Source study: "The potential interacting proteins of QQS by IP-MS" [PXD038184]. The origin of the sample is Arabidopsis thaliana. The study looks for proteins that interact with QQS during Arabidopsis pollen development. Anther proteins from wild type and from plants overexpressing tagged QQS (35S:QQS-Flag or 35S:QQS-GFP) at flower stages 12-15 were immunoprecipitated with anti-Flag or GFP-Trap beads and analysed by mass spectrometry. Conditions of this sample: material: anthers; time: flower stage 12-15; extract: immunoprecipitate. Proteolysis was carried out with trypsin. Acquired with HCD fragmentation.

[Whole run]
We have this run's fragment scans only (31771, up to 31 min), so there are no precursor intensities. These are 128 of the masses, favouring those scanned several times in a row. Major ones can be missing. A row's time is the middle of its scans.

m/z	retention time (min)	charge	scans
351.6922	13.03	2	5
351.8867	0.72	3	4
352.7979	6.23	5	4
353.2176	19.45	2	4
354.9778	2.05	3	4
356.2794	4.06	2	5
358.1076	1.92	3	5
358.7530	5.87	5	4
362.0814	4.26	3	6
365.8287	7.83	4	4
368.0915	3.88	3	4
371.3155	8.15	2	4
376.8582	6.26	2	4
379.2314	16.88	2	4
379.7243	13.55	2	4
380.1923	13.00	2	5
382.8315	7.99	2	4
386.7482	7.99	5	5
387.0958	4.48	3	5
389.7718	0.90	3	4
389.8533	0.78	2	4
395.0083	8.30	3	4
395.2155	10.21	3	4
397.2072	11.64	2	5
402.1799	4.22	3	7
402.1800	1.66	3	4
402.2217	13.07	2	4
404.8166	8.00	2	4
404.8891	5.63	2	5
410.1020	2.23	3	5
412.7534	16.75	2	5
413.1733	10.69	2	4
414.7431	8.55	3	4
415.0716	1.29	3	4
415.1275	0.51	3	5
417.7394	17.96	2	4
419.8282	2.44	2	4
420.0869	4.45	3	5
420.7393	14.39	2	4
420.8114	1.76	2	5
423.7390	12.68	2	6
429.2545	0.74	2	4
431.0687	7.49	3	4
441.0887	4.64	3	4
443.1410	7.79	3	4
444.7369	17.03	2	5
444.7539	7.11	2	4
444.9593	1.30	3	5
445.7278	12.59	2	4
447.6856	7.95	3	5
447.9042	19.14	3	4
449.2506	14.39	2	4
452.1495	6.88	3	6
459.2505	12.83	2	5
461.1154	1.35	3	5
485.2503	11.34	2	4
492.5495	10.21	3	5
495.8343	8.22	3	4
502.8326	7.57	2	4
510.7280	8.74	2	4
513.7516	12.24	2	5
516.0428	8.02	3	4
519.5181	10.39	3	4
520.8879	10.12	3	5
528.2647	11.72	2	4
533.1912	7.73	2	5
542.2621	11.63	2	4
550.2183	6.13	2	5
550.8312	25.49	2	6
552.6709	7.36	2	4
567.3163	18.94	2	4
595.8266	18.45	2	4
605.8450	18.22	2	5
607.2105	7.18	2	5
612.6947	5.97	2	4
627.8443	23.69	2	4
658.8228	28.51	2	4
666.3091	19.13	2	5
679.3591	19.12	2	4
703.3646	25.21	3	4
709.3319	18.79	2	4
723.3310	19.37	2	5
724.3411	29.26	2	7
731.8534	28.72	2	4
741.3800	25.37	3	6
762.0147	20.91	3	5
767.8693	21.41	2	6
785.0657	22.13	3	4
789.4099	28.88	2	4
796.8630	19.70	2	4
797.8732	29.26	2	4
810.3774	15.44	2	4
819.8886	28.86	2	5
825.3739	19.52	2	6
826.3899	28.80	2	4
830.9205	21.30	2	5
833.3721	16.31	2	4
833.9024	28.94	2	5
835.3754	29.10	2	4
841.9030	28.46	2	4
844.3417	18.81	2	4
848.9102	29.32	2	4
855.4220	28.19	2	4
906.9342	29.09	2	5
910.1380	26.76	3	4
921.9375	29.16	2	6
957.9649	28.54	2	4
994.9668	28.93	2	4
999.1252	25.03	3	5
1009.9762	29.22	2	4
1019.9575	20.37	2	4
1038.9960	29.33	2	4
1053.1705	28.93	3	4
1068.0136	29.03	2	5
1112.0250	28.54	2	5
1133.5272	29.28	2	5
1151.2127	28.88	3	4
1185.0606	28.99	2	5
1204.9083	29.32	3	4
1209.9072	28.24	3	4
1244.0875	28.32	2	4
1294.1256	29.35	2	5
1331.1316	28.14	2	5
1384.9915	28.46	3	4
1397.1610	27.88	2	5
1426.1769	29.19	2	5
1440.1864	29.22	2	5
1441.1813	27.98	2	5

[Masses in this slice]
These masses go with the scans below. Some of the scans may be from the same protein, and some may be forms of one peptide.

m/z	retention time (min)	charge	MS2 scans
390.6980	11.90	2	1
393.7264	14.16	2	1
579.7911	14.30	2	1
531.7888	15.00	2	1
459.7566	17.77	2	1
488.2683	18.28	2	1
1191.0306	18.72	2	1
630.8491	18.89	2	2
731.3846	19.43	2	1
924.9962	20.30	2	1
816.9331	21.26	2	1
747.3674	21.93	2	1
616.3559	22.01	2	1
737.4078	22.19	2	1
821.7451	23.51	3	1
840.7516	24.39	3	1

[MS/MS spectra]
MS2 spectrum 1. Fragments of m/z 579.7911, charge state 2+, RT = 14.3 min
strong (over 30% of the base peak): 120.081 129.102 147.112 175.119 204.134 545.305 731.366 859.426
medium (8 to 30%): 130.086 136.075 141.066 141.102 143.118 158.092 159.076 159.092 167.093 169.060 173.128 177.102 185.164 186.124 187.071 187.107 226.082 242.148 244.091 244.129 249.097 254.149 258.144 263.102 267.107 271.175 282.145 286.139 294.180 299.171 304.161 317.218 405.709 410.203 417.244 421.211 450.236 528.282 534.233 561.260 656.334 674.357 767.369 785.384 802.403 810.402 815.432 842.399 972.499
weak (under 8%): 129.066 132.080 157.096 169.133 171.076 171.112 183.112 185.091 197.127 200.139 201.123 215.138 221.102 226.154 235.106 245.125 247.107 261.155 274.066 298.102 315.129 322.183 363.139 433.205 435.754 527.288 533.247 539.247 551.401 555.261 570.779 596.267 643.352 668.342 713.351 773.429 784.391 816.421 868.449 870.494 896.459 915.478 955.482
Fragment annotation:
y1 175.119
y2 304.161
y3 417.244
y4 545.305
y5 731.366
y6 859.426
b2 187.071
y1-17 158.092
y4-18 527.288
y4-17 528.282
y5-18 713.351
y6-17 842.399
y6-18(2+) 421.211
y7-17 955.482
b2-18 169.060
b3-18 282.145
b4-18 410.203
b5-18 596.267
a2 159.076
precursor-18(2+) 570.779
int GIQ 299.171
Rank 1: EGIQE[+57.0215]QLER
Probability: 45%
Next best: [+57.0215]-EGIQEQLER, probability 40%; other, probability 15%
The fragments leave the site open.
Protein: ATP synthase subunit alpha, chloroplastic (atpA, P56757)

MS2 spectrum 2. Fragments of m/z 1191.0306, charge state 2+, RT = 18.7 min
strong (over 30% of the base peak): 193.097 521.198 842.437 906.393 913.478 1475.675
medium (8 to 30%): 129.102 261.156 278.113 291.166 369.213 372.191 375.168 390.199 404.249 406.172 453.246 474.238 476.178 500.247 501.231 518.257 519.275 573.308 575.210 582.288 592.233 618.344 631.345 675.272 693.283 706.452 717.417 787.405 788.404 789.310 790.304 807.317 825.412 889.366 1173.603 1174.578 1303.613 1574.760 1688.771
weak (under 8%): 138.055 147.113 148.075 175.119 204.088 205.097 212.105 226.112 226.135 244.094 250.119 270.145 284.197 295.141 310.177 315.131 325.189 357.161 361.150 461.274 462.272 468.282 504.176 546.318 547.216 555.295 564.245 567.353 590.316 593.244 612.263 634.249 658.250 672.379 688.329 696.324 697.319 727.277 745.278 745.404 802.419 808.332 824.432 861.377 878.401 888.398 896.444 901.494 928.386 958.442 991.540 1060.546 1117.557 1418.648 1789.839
Fragment annotation:
y1 147.113
y2 261.156
y3 390.199
y4 518.257
y5 631.345
y7 842.437
y8 913.478
y9 1060.546
y10 1117.557
y11 1174.578
y12 1303.613
y13 1418.648
y14 1475.675
y15 1574.760
y16 1688.771
y17 1789.839
b2 278.113
b3 406.172
b4 521.198
b5 592.233
b6 693.283
b7 807.317
b8 906.393
y1-18 129.102
y3-18 372.191
y4-18 500.247
y4-17 501.231
y7-18 824.432
y7-17 825.412
y8-17 896.444
b4-17 504.176
b5-17 575.210
b6-18 675.272
b7-18 789.310
b7-17 790.304
b8-18 888.398
b8-17 889.366
a1 193.097
a2 250.119
a5 564.245
a8 878.401
int GF 205.097
int PN 212.105
int QD 244.094
int QDA 315.131
int PNI 325.189
int PNIQ 453.246
int PNIQE 582.288
Rank 1: [+57.0215]-YGQDATNVGDEGGFAPNIQENK
Probability: 70%
Next best: other, probability 30%
Protein: Bifunctional enolase 2/transcriptional activator (ENO2, P25696), if the peptide is right

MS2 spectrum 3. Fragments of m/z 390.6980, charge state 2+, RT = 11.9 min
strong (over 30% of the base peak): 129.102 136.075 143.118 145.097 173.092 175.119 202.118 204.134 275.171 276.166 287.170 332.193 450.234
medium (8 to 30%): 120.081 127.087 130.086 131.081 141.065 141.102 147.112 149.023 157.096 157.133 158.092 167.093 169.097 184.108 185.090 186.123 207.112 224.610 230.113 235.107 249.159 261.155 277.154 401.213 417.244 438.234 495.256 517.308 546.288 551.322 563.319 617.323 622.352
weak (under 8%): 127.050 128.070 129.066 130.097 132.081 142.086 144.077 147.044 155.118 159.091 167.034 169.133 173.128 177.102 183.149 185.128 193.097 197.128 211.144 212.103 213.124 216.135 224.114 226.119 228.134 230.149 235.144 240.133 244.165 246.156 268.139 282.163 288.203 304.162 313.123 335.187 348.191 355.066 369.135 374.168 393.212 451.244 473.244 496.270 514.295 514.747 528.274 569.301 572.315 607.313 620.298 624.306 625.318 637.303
Fragment annotation: none made
Rank 1: unknown

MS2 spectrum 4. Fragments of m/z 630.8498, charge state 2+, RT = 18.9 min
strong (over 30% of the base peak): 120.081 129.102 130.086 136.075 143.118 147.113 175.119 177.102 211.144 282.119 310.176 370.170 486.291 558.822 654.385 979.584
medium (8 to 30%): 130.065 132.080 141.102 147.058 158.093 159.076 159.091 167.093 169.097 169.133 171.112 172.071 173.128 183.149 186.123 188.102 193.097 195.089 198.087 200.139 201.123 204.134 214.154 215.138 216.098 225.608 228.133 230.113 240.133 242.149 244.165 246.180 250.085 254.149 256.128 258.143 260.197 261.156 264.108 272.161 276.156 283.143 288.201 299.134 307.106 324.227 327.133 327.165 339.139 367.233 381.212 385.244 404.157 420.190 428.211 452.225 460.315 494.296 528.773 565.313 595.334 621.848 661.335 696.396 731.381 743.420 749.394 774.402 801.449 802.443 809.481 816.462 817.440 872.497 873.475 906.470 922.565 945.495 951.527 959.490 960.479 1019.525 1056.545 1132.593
Fragment annotation:
y1 147.113
y2 310.176
y3 381.212
y4 494.296
y6 696.396
y7 809.481
y8 922.565
y9 979.584
y10(2+) 558.822
b3 282.119
b4 339.139
b5 452.225
b6 565.313
b10 951.527
y1-18 129.102
y1-17 130.086
b3-18 264.108
b8-18 749.394
precursor-18(2+) 621.848
int GLLT 385.244
Imm-Y 136.075
Rank 1: SGHGLLTTLAYK
Probability: 99%
Protein: Glycerol kinase (GLPK, Q9M8L4)

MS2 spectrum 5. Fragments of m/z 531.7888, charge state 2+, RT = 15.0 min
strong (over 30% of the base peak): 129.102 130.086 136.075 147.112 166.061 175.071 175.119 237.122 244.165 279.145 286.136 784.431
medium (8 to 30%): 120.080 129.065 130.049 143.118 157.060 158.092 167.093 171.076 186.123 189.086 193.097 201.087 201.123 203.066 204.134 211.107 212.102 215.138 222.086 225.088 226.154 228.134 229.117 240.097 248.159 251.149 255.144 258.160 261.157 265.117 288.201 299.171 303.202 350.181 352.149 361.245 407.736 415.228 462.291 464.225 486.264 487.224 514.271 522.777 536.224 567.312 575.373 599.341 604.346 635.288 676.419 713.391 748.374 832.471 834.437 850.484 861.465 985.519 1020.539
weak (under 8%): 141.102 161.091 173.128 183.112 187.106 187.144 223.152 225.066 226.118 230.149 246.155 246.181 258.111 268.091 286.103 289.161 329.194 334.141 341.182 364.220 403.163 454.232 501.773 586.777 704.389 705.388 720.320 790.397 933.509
Fragment annotation:
y1 147.112
y2 244.165
y4 415.228
y5 486.264
y7 713.391
y8 784.431
b1 166.061
b2 279.145
b3 350.181
b4 464.225
b5(2+) 289.161
y1-18 129.102
y1-17 130.086
y2-18 226.154
y3-17 341.182
a2 251.149
precursor-18(2+) 522.777
int IAN 299.171
Rank 1: [+27.9949]-HIANLAGNPK
Probability: 90%
Protein: Bifunctional enolase 2/transcriptional activator (ENO2, P25696)

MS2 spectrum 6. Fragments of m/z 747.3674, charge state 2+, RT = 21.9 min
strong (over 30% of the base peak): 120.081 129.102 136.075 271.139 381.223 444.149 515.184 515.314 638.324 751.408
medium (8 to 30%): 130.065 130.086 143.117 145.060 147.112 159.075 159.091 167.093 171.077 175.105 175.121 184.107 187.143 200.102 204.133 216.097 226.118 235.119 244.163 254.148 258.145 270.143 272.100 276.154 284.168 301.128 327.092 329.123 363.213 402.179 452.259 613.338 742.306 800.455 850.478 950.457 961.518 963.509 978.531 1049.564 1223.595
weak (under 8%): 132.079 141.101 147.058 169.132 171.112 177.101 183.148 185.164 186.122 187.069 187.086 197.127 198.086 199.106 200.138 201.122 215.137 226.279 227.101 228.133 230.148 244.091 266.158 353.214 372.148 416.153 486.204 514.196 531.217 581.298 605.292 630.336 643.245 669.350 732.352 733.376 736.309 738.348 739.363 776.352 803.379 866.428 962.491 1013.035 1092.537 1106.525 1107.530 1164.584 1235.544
Fragment annotation:
y1 147.112
y2 204.133
y5 515.314
y6 630.336
y8 800.455
y9 963.509
y10 1092.537
y11 1223.595
b2 271.139
b3 402.179
b4 531.217
y1-17 130.086
y2-18 186.122
y7-18(2+) 363.213
b4-17 514.196
a1 129.102
Imm-Y 136.075
Rank 1: [+57.0215]-VNMEYGLDPTIGK
Probability: 70%
Next best: other, probability 30%
Protein: Fumarate hydratase 1, mitochondrial (FUM1, P93033), if the peptide is right

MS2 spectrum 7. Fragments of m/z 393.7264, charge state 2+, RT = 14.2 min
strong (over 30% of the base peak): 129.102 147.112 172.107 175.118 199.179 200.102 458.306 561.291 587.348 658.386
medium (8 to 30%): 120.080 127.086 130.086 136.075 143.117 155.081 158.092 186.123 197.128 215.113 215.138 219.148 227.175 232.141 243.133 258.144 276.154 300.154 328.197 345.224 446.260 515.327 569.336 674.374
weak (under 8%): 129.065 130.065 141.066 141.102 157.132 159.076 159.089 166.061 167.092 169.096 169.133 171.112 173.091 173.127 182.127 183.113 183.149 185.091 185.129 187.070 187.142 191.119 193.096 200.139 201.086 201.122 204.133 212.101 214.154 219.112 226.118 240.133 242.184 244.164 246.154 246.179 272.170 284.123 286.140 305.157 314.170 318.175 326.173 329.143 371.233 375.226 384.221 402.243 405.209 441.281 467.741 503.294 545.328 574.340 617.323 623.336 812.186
Fragment annotation:
y1 175.118
y2 232.141
y3 345.224
y4 458.306
y5 587.348
y6 658.386
b1 129.065
b2 200.102
b3 329.143
y1-17 158.092
y2-17 215.113
y3-17 328.197
y4-17 441.281
y5-18 569.336
a2 172.107
int LG-28 143.117
int LG 171.112
int AE-28 173.091
int IL-28 199.179
int AE 201.086
int EI-28 215.138
int IL 227.175
int EI 243.133
int AEI 314.170
Rank 1: [+57.0215]-AAEILGR
Probability: 90%
Protein: Fumarate hydratase 1, mitochondrial (FUM1, P93033) (or a close relative)

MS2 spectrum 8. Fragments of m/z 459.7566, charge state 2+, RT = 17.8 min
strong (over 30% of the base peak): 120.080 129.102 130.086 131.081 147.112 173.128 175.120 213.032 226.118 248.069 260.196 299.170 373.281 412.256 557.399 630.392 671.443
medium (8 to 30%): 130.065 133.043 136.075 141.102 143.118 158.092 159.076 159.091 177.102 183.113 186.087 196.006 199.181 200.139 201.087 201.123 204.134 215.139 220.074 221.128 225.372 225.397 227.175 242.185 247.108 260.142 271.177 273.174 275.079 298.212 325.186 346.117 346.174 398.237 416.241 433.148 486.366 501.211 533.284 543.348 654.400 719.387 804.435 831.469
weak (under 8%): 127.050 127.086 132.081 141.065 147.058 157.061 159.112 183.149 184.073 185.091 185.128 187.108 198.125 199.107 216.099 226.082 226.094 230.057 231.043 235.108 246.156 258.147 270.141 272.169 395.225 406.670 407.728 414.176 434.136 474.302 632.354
Fragment annotation:
y1 147.112
y2 260.196
y3 373.281
y4 486.366
y5 557.399
y6 671.443
y7 831.469
y7(2+) 416.241
b2 248.069
b4 433.148
y1-18 129.102
y1-17 130.086
y2-18 242.185
y7-17(2+) 407.728
b2-18 230.057
a2 220.074
int ALL 298.212
int NAL 299.170
int C[+57.0215]NA 346.117
int NALL 412.256
Imm-C(cam) 133.043
Rank 1: SC[+57.0215]NALLLK
Probability: 99%
Protein: Bifunctional enolase 2/transcriptional activator (ENO2, P25696) (or a close relative)

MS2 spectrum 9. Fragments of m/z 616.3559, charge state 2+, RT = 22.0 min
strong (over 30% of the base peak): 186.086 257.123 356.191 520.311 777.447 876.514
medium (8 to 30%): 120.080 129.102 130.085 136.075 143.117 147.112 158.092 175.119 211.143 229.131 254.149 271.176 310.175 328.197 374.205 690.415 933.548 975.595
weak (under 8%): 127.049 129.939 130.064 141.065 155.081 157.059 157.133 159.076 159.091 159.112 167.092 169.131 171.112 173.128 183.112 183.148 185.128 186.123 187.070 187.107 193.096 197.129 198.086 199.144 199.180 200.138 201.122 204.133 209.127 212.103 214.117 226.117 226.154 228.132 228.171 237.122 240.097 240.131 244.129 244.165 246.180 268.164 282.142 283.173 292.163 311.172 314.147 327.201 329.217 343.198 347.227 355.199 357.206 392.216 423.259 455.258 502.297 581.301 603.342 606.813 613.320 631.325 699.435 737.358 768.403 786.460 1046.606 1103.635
Fragment annotation:
y1 147.112
y2 310.175
y3 423.259
y4 520.311
y6 690.415
y7 777.447
y8 876.514
y11 1103.635
b2 186.086
b3 257.123
b4 356.191
b5 455.258
y1-18 129.102
y1-17 130.085
y2-18 292.163
y4-18 502.297
b7-18 581.301
a2 158.092
a3 229.131
a4 328.197
int AV-28 143.117
int VS-28 159.112
int AV 171.112
int IP-28 183.148
int VS 187.107
int VV 199.144
int IP 211.143
int VSG-18 226.117
int GAV 228.132
int VSG 244.129
int GIP 268.164
int GAVV 327.201
int VVSG 343.198
int PLY 374.205
Imm-Y 136.075
Rank 1: [+57.0215]-AGAVVSGIPLYK
Probability: 90%
Protein: Bifunctional enolase 2/transcriptional activator (ENO2, P25696)

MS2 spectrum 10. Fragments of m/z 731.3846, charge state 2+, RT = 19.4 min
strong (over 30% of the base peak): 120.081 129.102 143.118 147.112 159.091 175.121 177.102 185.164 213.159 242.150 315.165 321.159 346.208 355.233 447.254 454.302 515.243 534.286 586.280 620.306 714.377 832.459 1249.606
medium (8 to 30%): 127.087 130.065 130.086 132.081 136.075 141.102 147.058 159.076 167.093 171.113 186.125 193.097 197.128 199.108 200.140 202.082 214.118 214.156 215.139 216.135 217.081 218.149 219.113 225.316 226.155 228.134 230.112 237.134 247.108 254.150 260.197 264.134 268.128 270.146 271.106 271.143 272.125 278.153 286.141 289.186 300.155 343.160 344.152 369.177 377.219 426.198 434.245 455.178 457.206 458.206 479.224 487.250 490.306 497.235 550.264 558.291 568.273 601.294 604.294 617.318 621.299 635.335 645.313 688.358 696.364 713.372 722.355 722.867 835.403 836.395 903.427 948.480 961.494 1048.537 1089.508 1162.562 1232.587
Fragment annotation:
y1 147.112
y2 321.159
y3 434.245
y5 620.306
y7 832.459
y8 961.494
y9 1048.537
y11 1249.606
b2 213.159
y1-18 129.102
y1-17 130.086
y11-17 1232.587
a2 185.164
precursor-17(2+) 722.867
int IGE 300.155
Rank 1: IVSNSEVIGEIC[+71.0371]K
Probability: 75%
Next best: other, probability 25%
Protein: Glycerol kinase (GLPK, Q9M8L4), if the peptide is right

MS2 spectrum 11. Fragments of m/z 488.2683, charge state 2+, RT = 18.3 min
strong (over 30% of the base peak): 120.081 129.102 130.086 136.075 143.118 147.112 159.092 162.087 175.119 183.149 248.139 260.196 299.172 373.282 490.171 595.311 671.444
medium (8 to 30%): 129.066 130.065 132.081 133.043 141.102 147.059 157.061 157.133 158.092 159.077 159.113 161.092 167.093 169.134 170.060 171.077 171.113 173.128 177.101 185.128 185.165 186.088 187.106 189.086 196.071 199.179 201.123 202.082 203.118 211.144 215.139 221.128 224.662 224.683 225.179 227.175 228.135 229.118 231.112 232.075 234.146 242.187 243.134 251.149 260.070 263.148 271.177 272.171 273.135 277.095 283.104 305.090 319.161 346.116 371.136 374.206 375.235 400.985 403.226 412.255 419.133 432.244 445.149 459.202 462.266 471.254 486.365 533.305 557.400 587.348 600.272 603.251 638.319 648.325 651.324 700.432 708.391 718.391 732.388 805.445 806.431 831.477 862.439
Relative to scan 8, the neutral mass is about 57.02 Da heavier. The peaks in common include that scan's y1, y2, y3, y4, y5, y6 and y7. Moved by the same mass: that scan's b2 to 305.090, b4 to 490.171.
Fragment annotation:
y1 147.112
y2 260.196
y3 373.282
y4 486.365
y5 557.400
y6 671.444
y7 831.477
b2 305.090
b3 419.133
b4 490.171
b5 603.251
y1-18 129.102
y1-17 130.086
y2-18 242.187
a2 277.095
int NAL 299.172
int C[+57.0215]NA 346.116
int NALL 412.255
int C[+57.0215]NAL 459.202
Imm-C(cam) 133.043
Rank 1: [+57.0215]-SC[+57.0215]NALLLK
Probability: 90%
Protein: Bifunctional enolase 2/transcriptional activator (ENO2, P25696) (or a close relative)

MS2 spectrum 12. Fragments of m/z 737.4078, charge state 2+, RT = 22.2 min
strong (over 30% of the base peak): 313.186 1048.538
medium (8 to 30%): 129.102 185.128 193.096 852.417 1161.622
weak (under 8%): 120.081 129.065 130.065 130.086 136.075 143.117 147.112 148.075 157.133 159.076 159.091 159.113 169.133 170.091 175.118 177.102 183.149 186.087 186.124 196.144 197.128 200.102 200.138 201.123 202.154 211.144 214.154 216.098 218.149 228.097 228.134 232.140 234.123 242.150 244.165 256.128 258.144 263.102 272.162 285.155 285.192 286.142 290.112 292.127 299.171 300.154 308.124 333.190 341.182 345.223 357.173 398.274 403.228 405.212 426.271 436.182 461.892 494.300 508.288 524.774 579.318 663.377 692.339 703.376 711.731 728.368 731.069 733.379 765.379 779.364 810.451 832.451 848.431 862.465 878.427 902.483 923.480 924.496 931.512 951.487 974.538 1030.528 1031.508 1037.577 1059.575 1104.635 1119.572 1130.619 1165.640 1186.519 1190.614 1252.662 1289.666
Fragment annotation:
y1 175.118
y2 232.140
y3 345.223
y4 508.288
y5 579.318
y6 765.379
y7 852.417
y8 951.487
y9 1048.538
y9(2+) 524.774
y10 1161.622
y11 1289.666
b2 185.128
b3 313.186
b4 426.271
y9-18 1030.528
y9-17 1031.508
a2 157.133
a3 285.192
a4 398.274
int PV-28 169.133
int IP-28 183.149
int PV 197.128
int AQ 200.102
int IP 211.144
int QI-28 214.154
int QI 242.150
int AYLG 405.212
Imm-Y 136.075
Rank 1: IAQIPVSE[+57.0215]AYLGR
Probability: 90%
Protein: ATP synthase subunit alpha, chloroplastic (atpA, P56757)

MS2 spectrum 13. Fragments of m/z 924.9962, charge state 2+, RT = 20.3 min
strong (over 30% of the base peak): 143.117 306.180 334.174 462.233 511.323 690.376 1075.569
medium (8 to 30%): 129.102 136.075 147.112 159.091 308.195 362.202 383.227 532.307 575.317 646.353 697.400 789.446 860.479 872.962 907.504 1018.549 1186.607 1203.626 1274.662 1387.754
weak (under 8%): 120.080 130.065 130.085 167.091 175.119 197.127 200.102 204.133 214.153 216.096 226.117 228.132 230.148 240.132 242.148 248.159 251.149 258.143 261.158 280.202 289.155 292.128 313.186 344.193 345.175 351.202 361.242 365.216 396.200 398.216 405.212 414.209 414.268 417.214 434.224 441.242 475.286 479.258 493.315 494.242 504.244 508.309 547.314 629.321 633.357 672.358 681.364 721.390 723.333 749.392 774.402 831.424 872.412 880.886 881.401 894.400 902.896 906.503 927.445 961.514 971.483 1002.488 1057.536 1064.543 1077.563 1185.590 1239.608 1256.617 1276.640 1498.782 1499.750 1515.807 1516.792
Fragment annotation:
y1 147.112
y2 248.159
y3 362.202
y4 475.286
y5 532.307
y6 633.357
y7 690.376
y8 789.446
y9 860.479
y11 1018.549
y12 1075.569
y13 1203.626
y14 1274.662
y15 1387.754
y16 1515.807
b2 334.174
b3 462.233
b4 575.317
b5 646.353
b7 831.424
y1-18 129.102
y1-17 130.085
y2-18 230.148
y3-18 344.193
y3-17 345.175
y7-18 672.358
y13-17 1186.607
y16-17 1498.782
b5-17 629.321
b9-18 971.483
a1 143.117
a2 306.180
int AQ 200.102
int QL-28 214.153
int NT 216.096
int LN 228.132
int VGT-18 240.132
int QL 242.148
int VGT 258.143
int YQ 292.128
int QLA 313.186
int YQL 405.212
int QLAQ 441.242
Imm-Y 136.075
Rank 1: [+57.0215]-LYQLAQGGTAVGTGLNTK
Probability: 50%
Next best: [+57.0215]-IYQLAQGGTAVGTGLNTK, probability 20%; other, probability 30%
I/L variants: identical fragment masses.
Protein: Fumarate hydratase 1, mitochondrial (FUM1, P93033) (or a close relative), if the peptide is right

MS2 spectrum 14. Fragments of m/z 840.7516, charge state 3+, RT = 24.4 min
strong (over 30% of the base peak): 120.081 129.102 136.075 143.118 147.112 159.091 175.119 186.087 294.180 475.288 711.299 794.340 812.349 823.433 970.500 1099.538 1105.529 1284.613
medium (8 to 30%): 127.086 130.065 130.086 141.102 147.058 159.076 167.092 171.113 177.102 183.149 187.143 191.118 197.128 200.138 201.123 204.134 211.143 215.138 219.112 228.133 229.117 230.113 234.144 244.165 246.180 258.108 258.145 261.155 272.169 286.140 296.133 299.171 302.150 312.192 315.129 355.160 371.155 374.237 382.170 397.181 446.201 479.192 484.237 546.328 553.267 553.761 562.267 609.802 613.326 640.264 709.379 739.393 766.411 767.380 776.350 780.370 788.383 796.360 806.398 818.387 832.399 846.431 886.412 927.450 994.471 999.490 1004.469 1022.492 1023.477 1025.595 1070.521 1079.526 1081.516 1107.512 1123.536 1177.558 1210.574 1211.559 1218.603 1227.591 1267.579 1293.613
Fragment annotation:
y1 147.112
y2 246.180
y3 374.237
y4 475.288
y5 546.328
y6 709.379
y7 766.411
y8 823.433
y9 970.500
y10 1099.538
y11 1227.591
y12 1284.613
b1 159.076
b2 296.133
b3 397.181
b5 640.264
b6 711.299
b7 812.349
b9 1022.492
b10 1123.536
b10(2+) 562.267
b19(2+) 1023.477
y1-18 129.102
y1-17 130.086
y8-17 806.398
y10-18 1081.516
y11-17 1210.574
y12-17 1267.579
y16-17(2+) 846.431
b7-18 794.340
b8-18(2+) 446.201
b9-18 1004.469
b10-18 1105.529
b10-18(2+) 553.267
b10-17(2+) 553.761
b11-18 1218.603
b11-18(2+) 609.802
int LG-28 143.118
int LG 171.113
int PL-28 183.149
int GQ 186.087
int LT-28 187.143
int LT-18 197.128
int QV-28 200.138
int PL 211.143
int LT 215.138
int QV 228.133
int TQ 230.113
int QE 258.108
int TPL-18 294.180
int LGQ 299.171
int TPL 312.192
int QDA 315.129
Imm-F 120.081
Imm-Y 136.075
Rank 1: [+57.0215]-THTQDATPLTLGQEFGGYATQVK
Probability: 60%
Next best: TH[+57.0215]TQDATPLTLGQEFGGYATQVK, probability 25%; other, probability 15%
The fragments leave the site open.
Protein: Fumarate hydratase 1, mitochondrial (FUM1, P93033)

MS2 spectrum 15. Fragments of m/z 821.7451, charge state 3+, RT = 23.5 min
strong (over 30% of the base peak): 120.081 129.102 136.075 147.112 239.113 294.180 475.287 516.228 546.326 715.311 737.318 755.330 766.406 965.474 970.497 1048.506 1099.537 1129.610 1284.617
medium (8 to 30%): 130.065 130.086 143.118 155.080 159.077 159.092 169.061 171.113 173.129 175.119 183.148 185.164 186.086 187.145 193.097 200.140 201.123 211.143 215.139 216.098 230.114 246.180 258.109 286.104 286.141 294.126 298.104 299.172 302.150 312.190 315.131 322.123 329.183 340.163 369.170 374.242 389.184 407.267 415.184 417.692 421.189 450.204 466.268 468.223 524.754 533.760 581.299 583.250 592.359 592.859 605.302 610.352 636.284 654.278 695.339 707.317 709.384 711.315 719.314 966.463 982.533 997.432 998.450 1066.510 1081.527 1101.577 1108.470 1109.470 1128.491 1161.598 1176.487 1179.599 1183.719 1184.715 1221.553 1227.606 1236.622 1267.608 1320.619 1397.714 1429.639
Fragment annotation:
y1 147.112
y2 246.180
y3 374.242
y4 475.287
y5 546.326
y6 709.384
y7 766.406
y9 970.497
y10 1099.537
y11 1227.606
y12 1284.617
y13 1397.714
b2 239.113
b3 340.163
b4 468.223
b5 583.250
b6 654.278
b7 755.330
b9 965.474
b10 1066.510
b10(2+) 533.760
b11 1179.599
b12 1236.622
y1-18 129.102
y1-17 130.086
y10-18 1081.527
y11-18(2+) 605.302
y12-17 1267.608
b4-18 450.204
b7-18 737.318
b7-18(2+) 369.170
b8-18(2+) 417.692
b10-18 1048.506
b10-18(2+) 524.754
b11-18 1161.598
b11-18(2+) 581.299
int LG-28 143.118
int LG 171.113
int PL-28 183.148
int GQ 186.086
int LT-28 187.145
int PL 211.143
int LT 215.139
int TQ 230.114
int QE 258.109
int TPL-18 294.180
int LGQ 299.172
int TPL 312.190
int QDA 315.131
int TQV 329.183
int PLTLGQ 610.352
Imm-F 120.081
Imm-Y 136.075
Rank 1: THTQDATPLTLGQEFGGYATQVK
Probability: 99%
Protein: Fumarate hydratase 1, mitochondrial (FUM1, P93033)

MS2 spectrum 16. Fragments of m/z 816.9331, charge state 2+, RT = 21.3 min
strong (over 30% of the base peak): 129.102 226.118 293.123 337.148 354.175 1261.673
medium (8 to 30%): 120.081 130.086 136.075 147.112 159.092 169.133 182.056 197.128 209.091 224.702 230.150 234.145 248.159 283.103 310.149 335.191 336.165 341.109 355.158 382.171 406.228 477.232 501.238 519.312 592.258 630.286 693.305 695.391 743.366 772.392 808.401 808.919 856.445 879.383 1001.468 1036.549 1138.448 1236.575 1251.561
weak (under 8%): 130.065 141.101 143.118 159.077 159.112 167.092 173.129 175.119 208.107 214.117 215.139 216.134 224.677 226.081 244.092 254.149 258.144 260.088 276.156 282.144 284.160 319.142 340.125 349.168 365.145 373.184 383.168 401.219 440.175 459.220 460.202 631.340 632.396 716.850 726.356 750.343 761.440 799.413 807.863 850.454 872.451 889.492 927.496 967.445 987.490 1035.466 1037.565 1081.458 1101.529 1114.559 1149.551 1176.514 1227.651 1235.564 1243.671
Fragment annotation:
y1 147.112
y2 248.159
y3 335.191
y4 406.228
y5 519.312
y6 632.396
y7 761.440
y8 889.492
y11 1261.673
y11(2+) 631.340
y12(2+) 695.391
b2 244.092
b8 1001.468
b8(2+) 501.238
b9 1114.559
y1-18 129.102
y1-17 130.086
y2-18 230.150
y11-18 1243.671
b2-18 226.081
b3-18 354.175
b3-17 355.158
b6-18 726.356
int PQF 373.184
int PQFQE 630.286
int PQFQEI 743.366
Imm-F 120.081
Rank 1: [+27.9949]-TNKPQFQEIIASTK
Probability: 80%
Next best: T[+27.9949]NKPQFQEIIASTK, probability 5%; other, probability 15%
The fragments leave the site open.
Protein: ATP synthase subunit alpha, chloroplastic (atpA, P56757)

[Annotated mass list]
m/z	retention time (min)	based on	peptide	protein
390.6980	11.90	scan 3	no label	-
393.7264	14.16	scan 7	[+57.0215]-AAEILGR	FUM1 (or a close relative)
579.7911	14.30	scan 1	EGIQE[+57.0215]QLER (site uncertain)	atpA
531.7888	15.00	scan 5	[+27.9949]-HIANLAGNPK	ENO2
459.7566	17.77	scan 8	SC[+57.0215]NALLLK	ENO2 (or a close relative)
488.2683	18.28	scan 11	[+57.0215]-SC[+57.0215]NALLLK	ENO2 (or a close relative)
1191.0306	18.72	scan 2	[+57.0215]-YGQDATNVGDEGGFAPNIQENK (uncertain)	ENO2, if the peptide is right
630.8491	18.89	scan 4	SGHGLLTTLAYK	GLPK
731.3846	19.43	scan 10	IVSNSEVIGEIC[+71.0371]K (uncertain)	GLPK, if the peptide is right
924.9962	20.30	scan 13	[+57.0215]-LYQLAQGGTAVGTGLNTK (only a guess)	FUM1 (or a close relative), if the peptide is right
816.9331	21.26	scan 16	[+27.9949]-TNKPQFQEIIASTK (site uncertain)	atpA
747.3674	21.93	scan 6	[+57.0215]-VNMEYGLDPTIGK (uncertain)	FUM1, if the peptide is right
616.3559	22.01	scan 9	[+57.0215]-AGAVVSGIPLYK	ENO2
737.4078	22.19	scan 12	IAQIPVSE[+57.0215]AYLGR	atpA
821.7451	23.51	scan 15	THTQDATPLTLGQEFGGYATQVK	FUM1
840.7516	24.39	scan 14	[+57.0215]-THTQDATPLTLGQEFGGYATQVK (site uncertain)	FUM1

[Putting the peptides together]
- Scans 1, 12 and 16: 3 peptides of ATP synthase subunit alpha, chloroplastic (atpA, P56757). These scans cover residues 95-107, 467-480 and 492-500 of its 507 residues.
- Scans 5, 8, 9 and 11: 3 peptides of Bifunctional enolase 2/transcriptional activator (ENO2, P25696). These scans cover residues 126-147 and 345-352 of its 444 residues. 1 of the peptides could also come from a close relative. Scan 2 may belong here too.
- Scans 7, 14 and 15: 2 peptides of Fumarate hydratase 1, mitochondrial (FUM1, P93033). These scans cover residues 143-149 and 215-237 of its 492 residues. 1 of the peptides could also come from a close relative. Scans 6 and 13 may belong here too.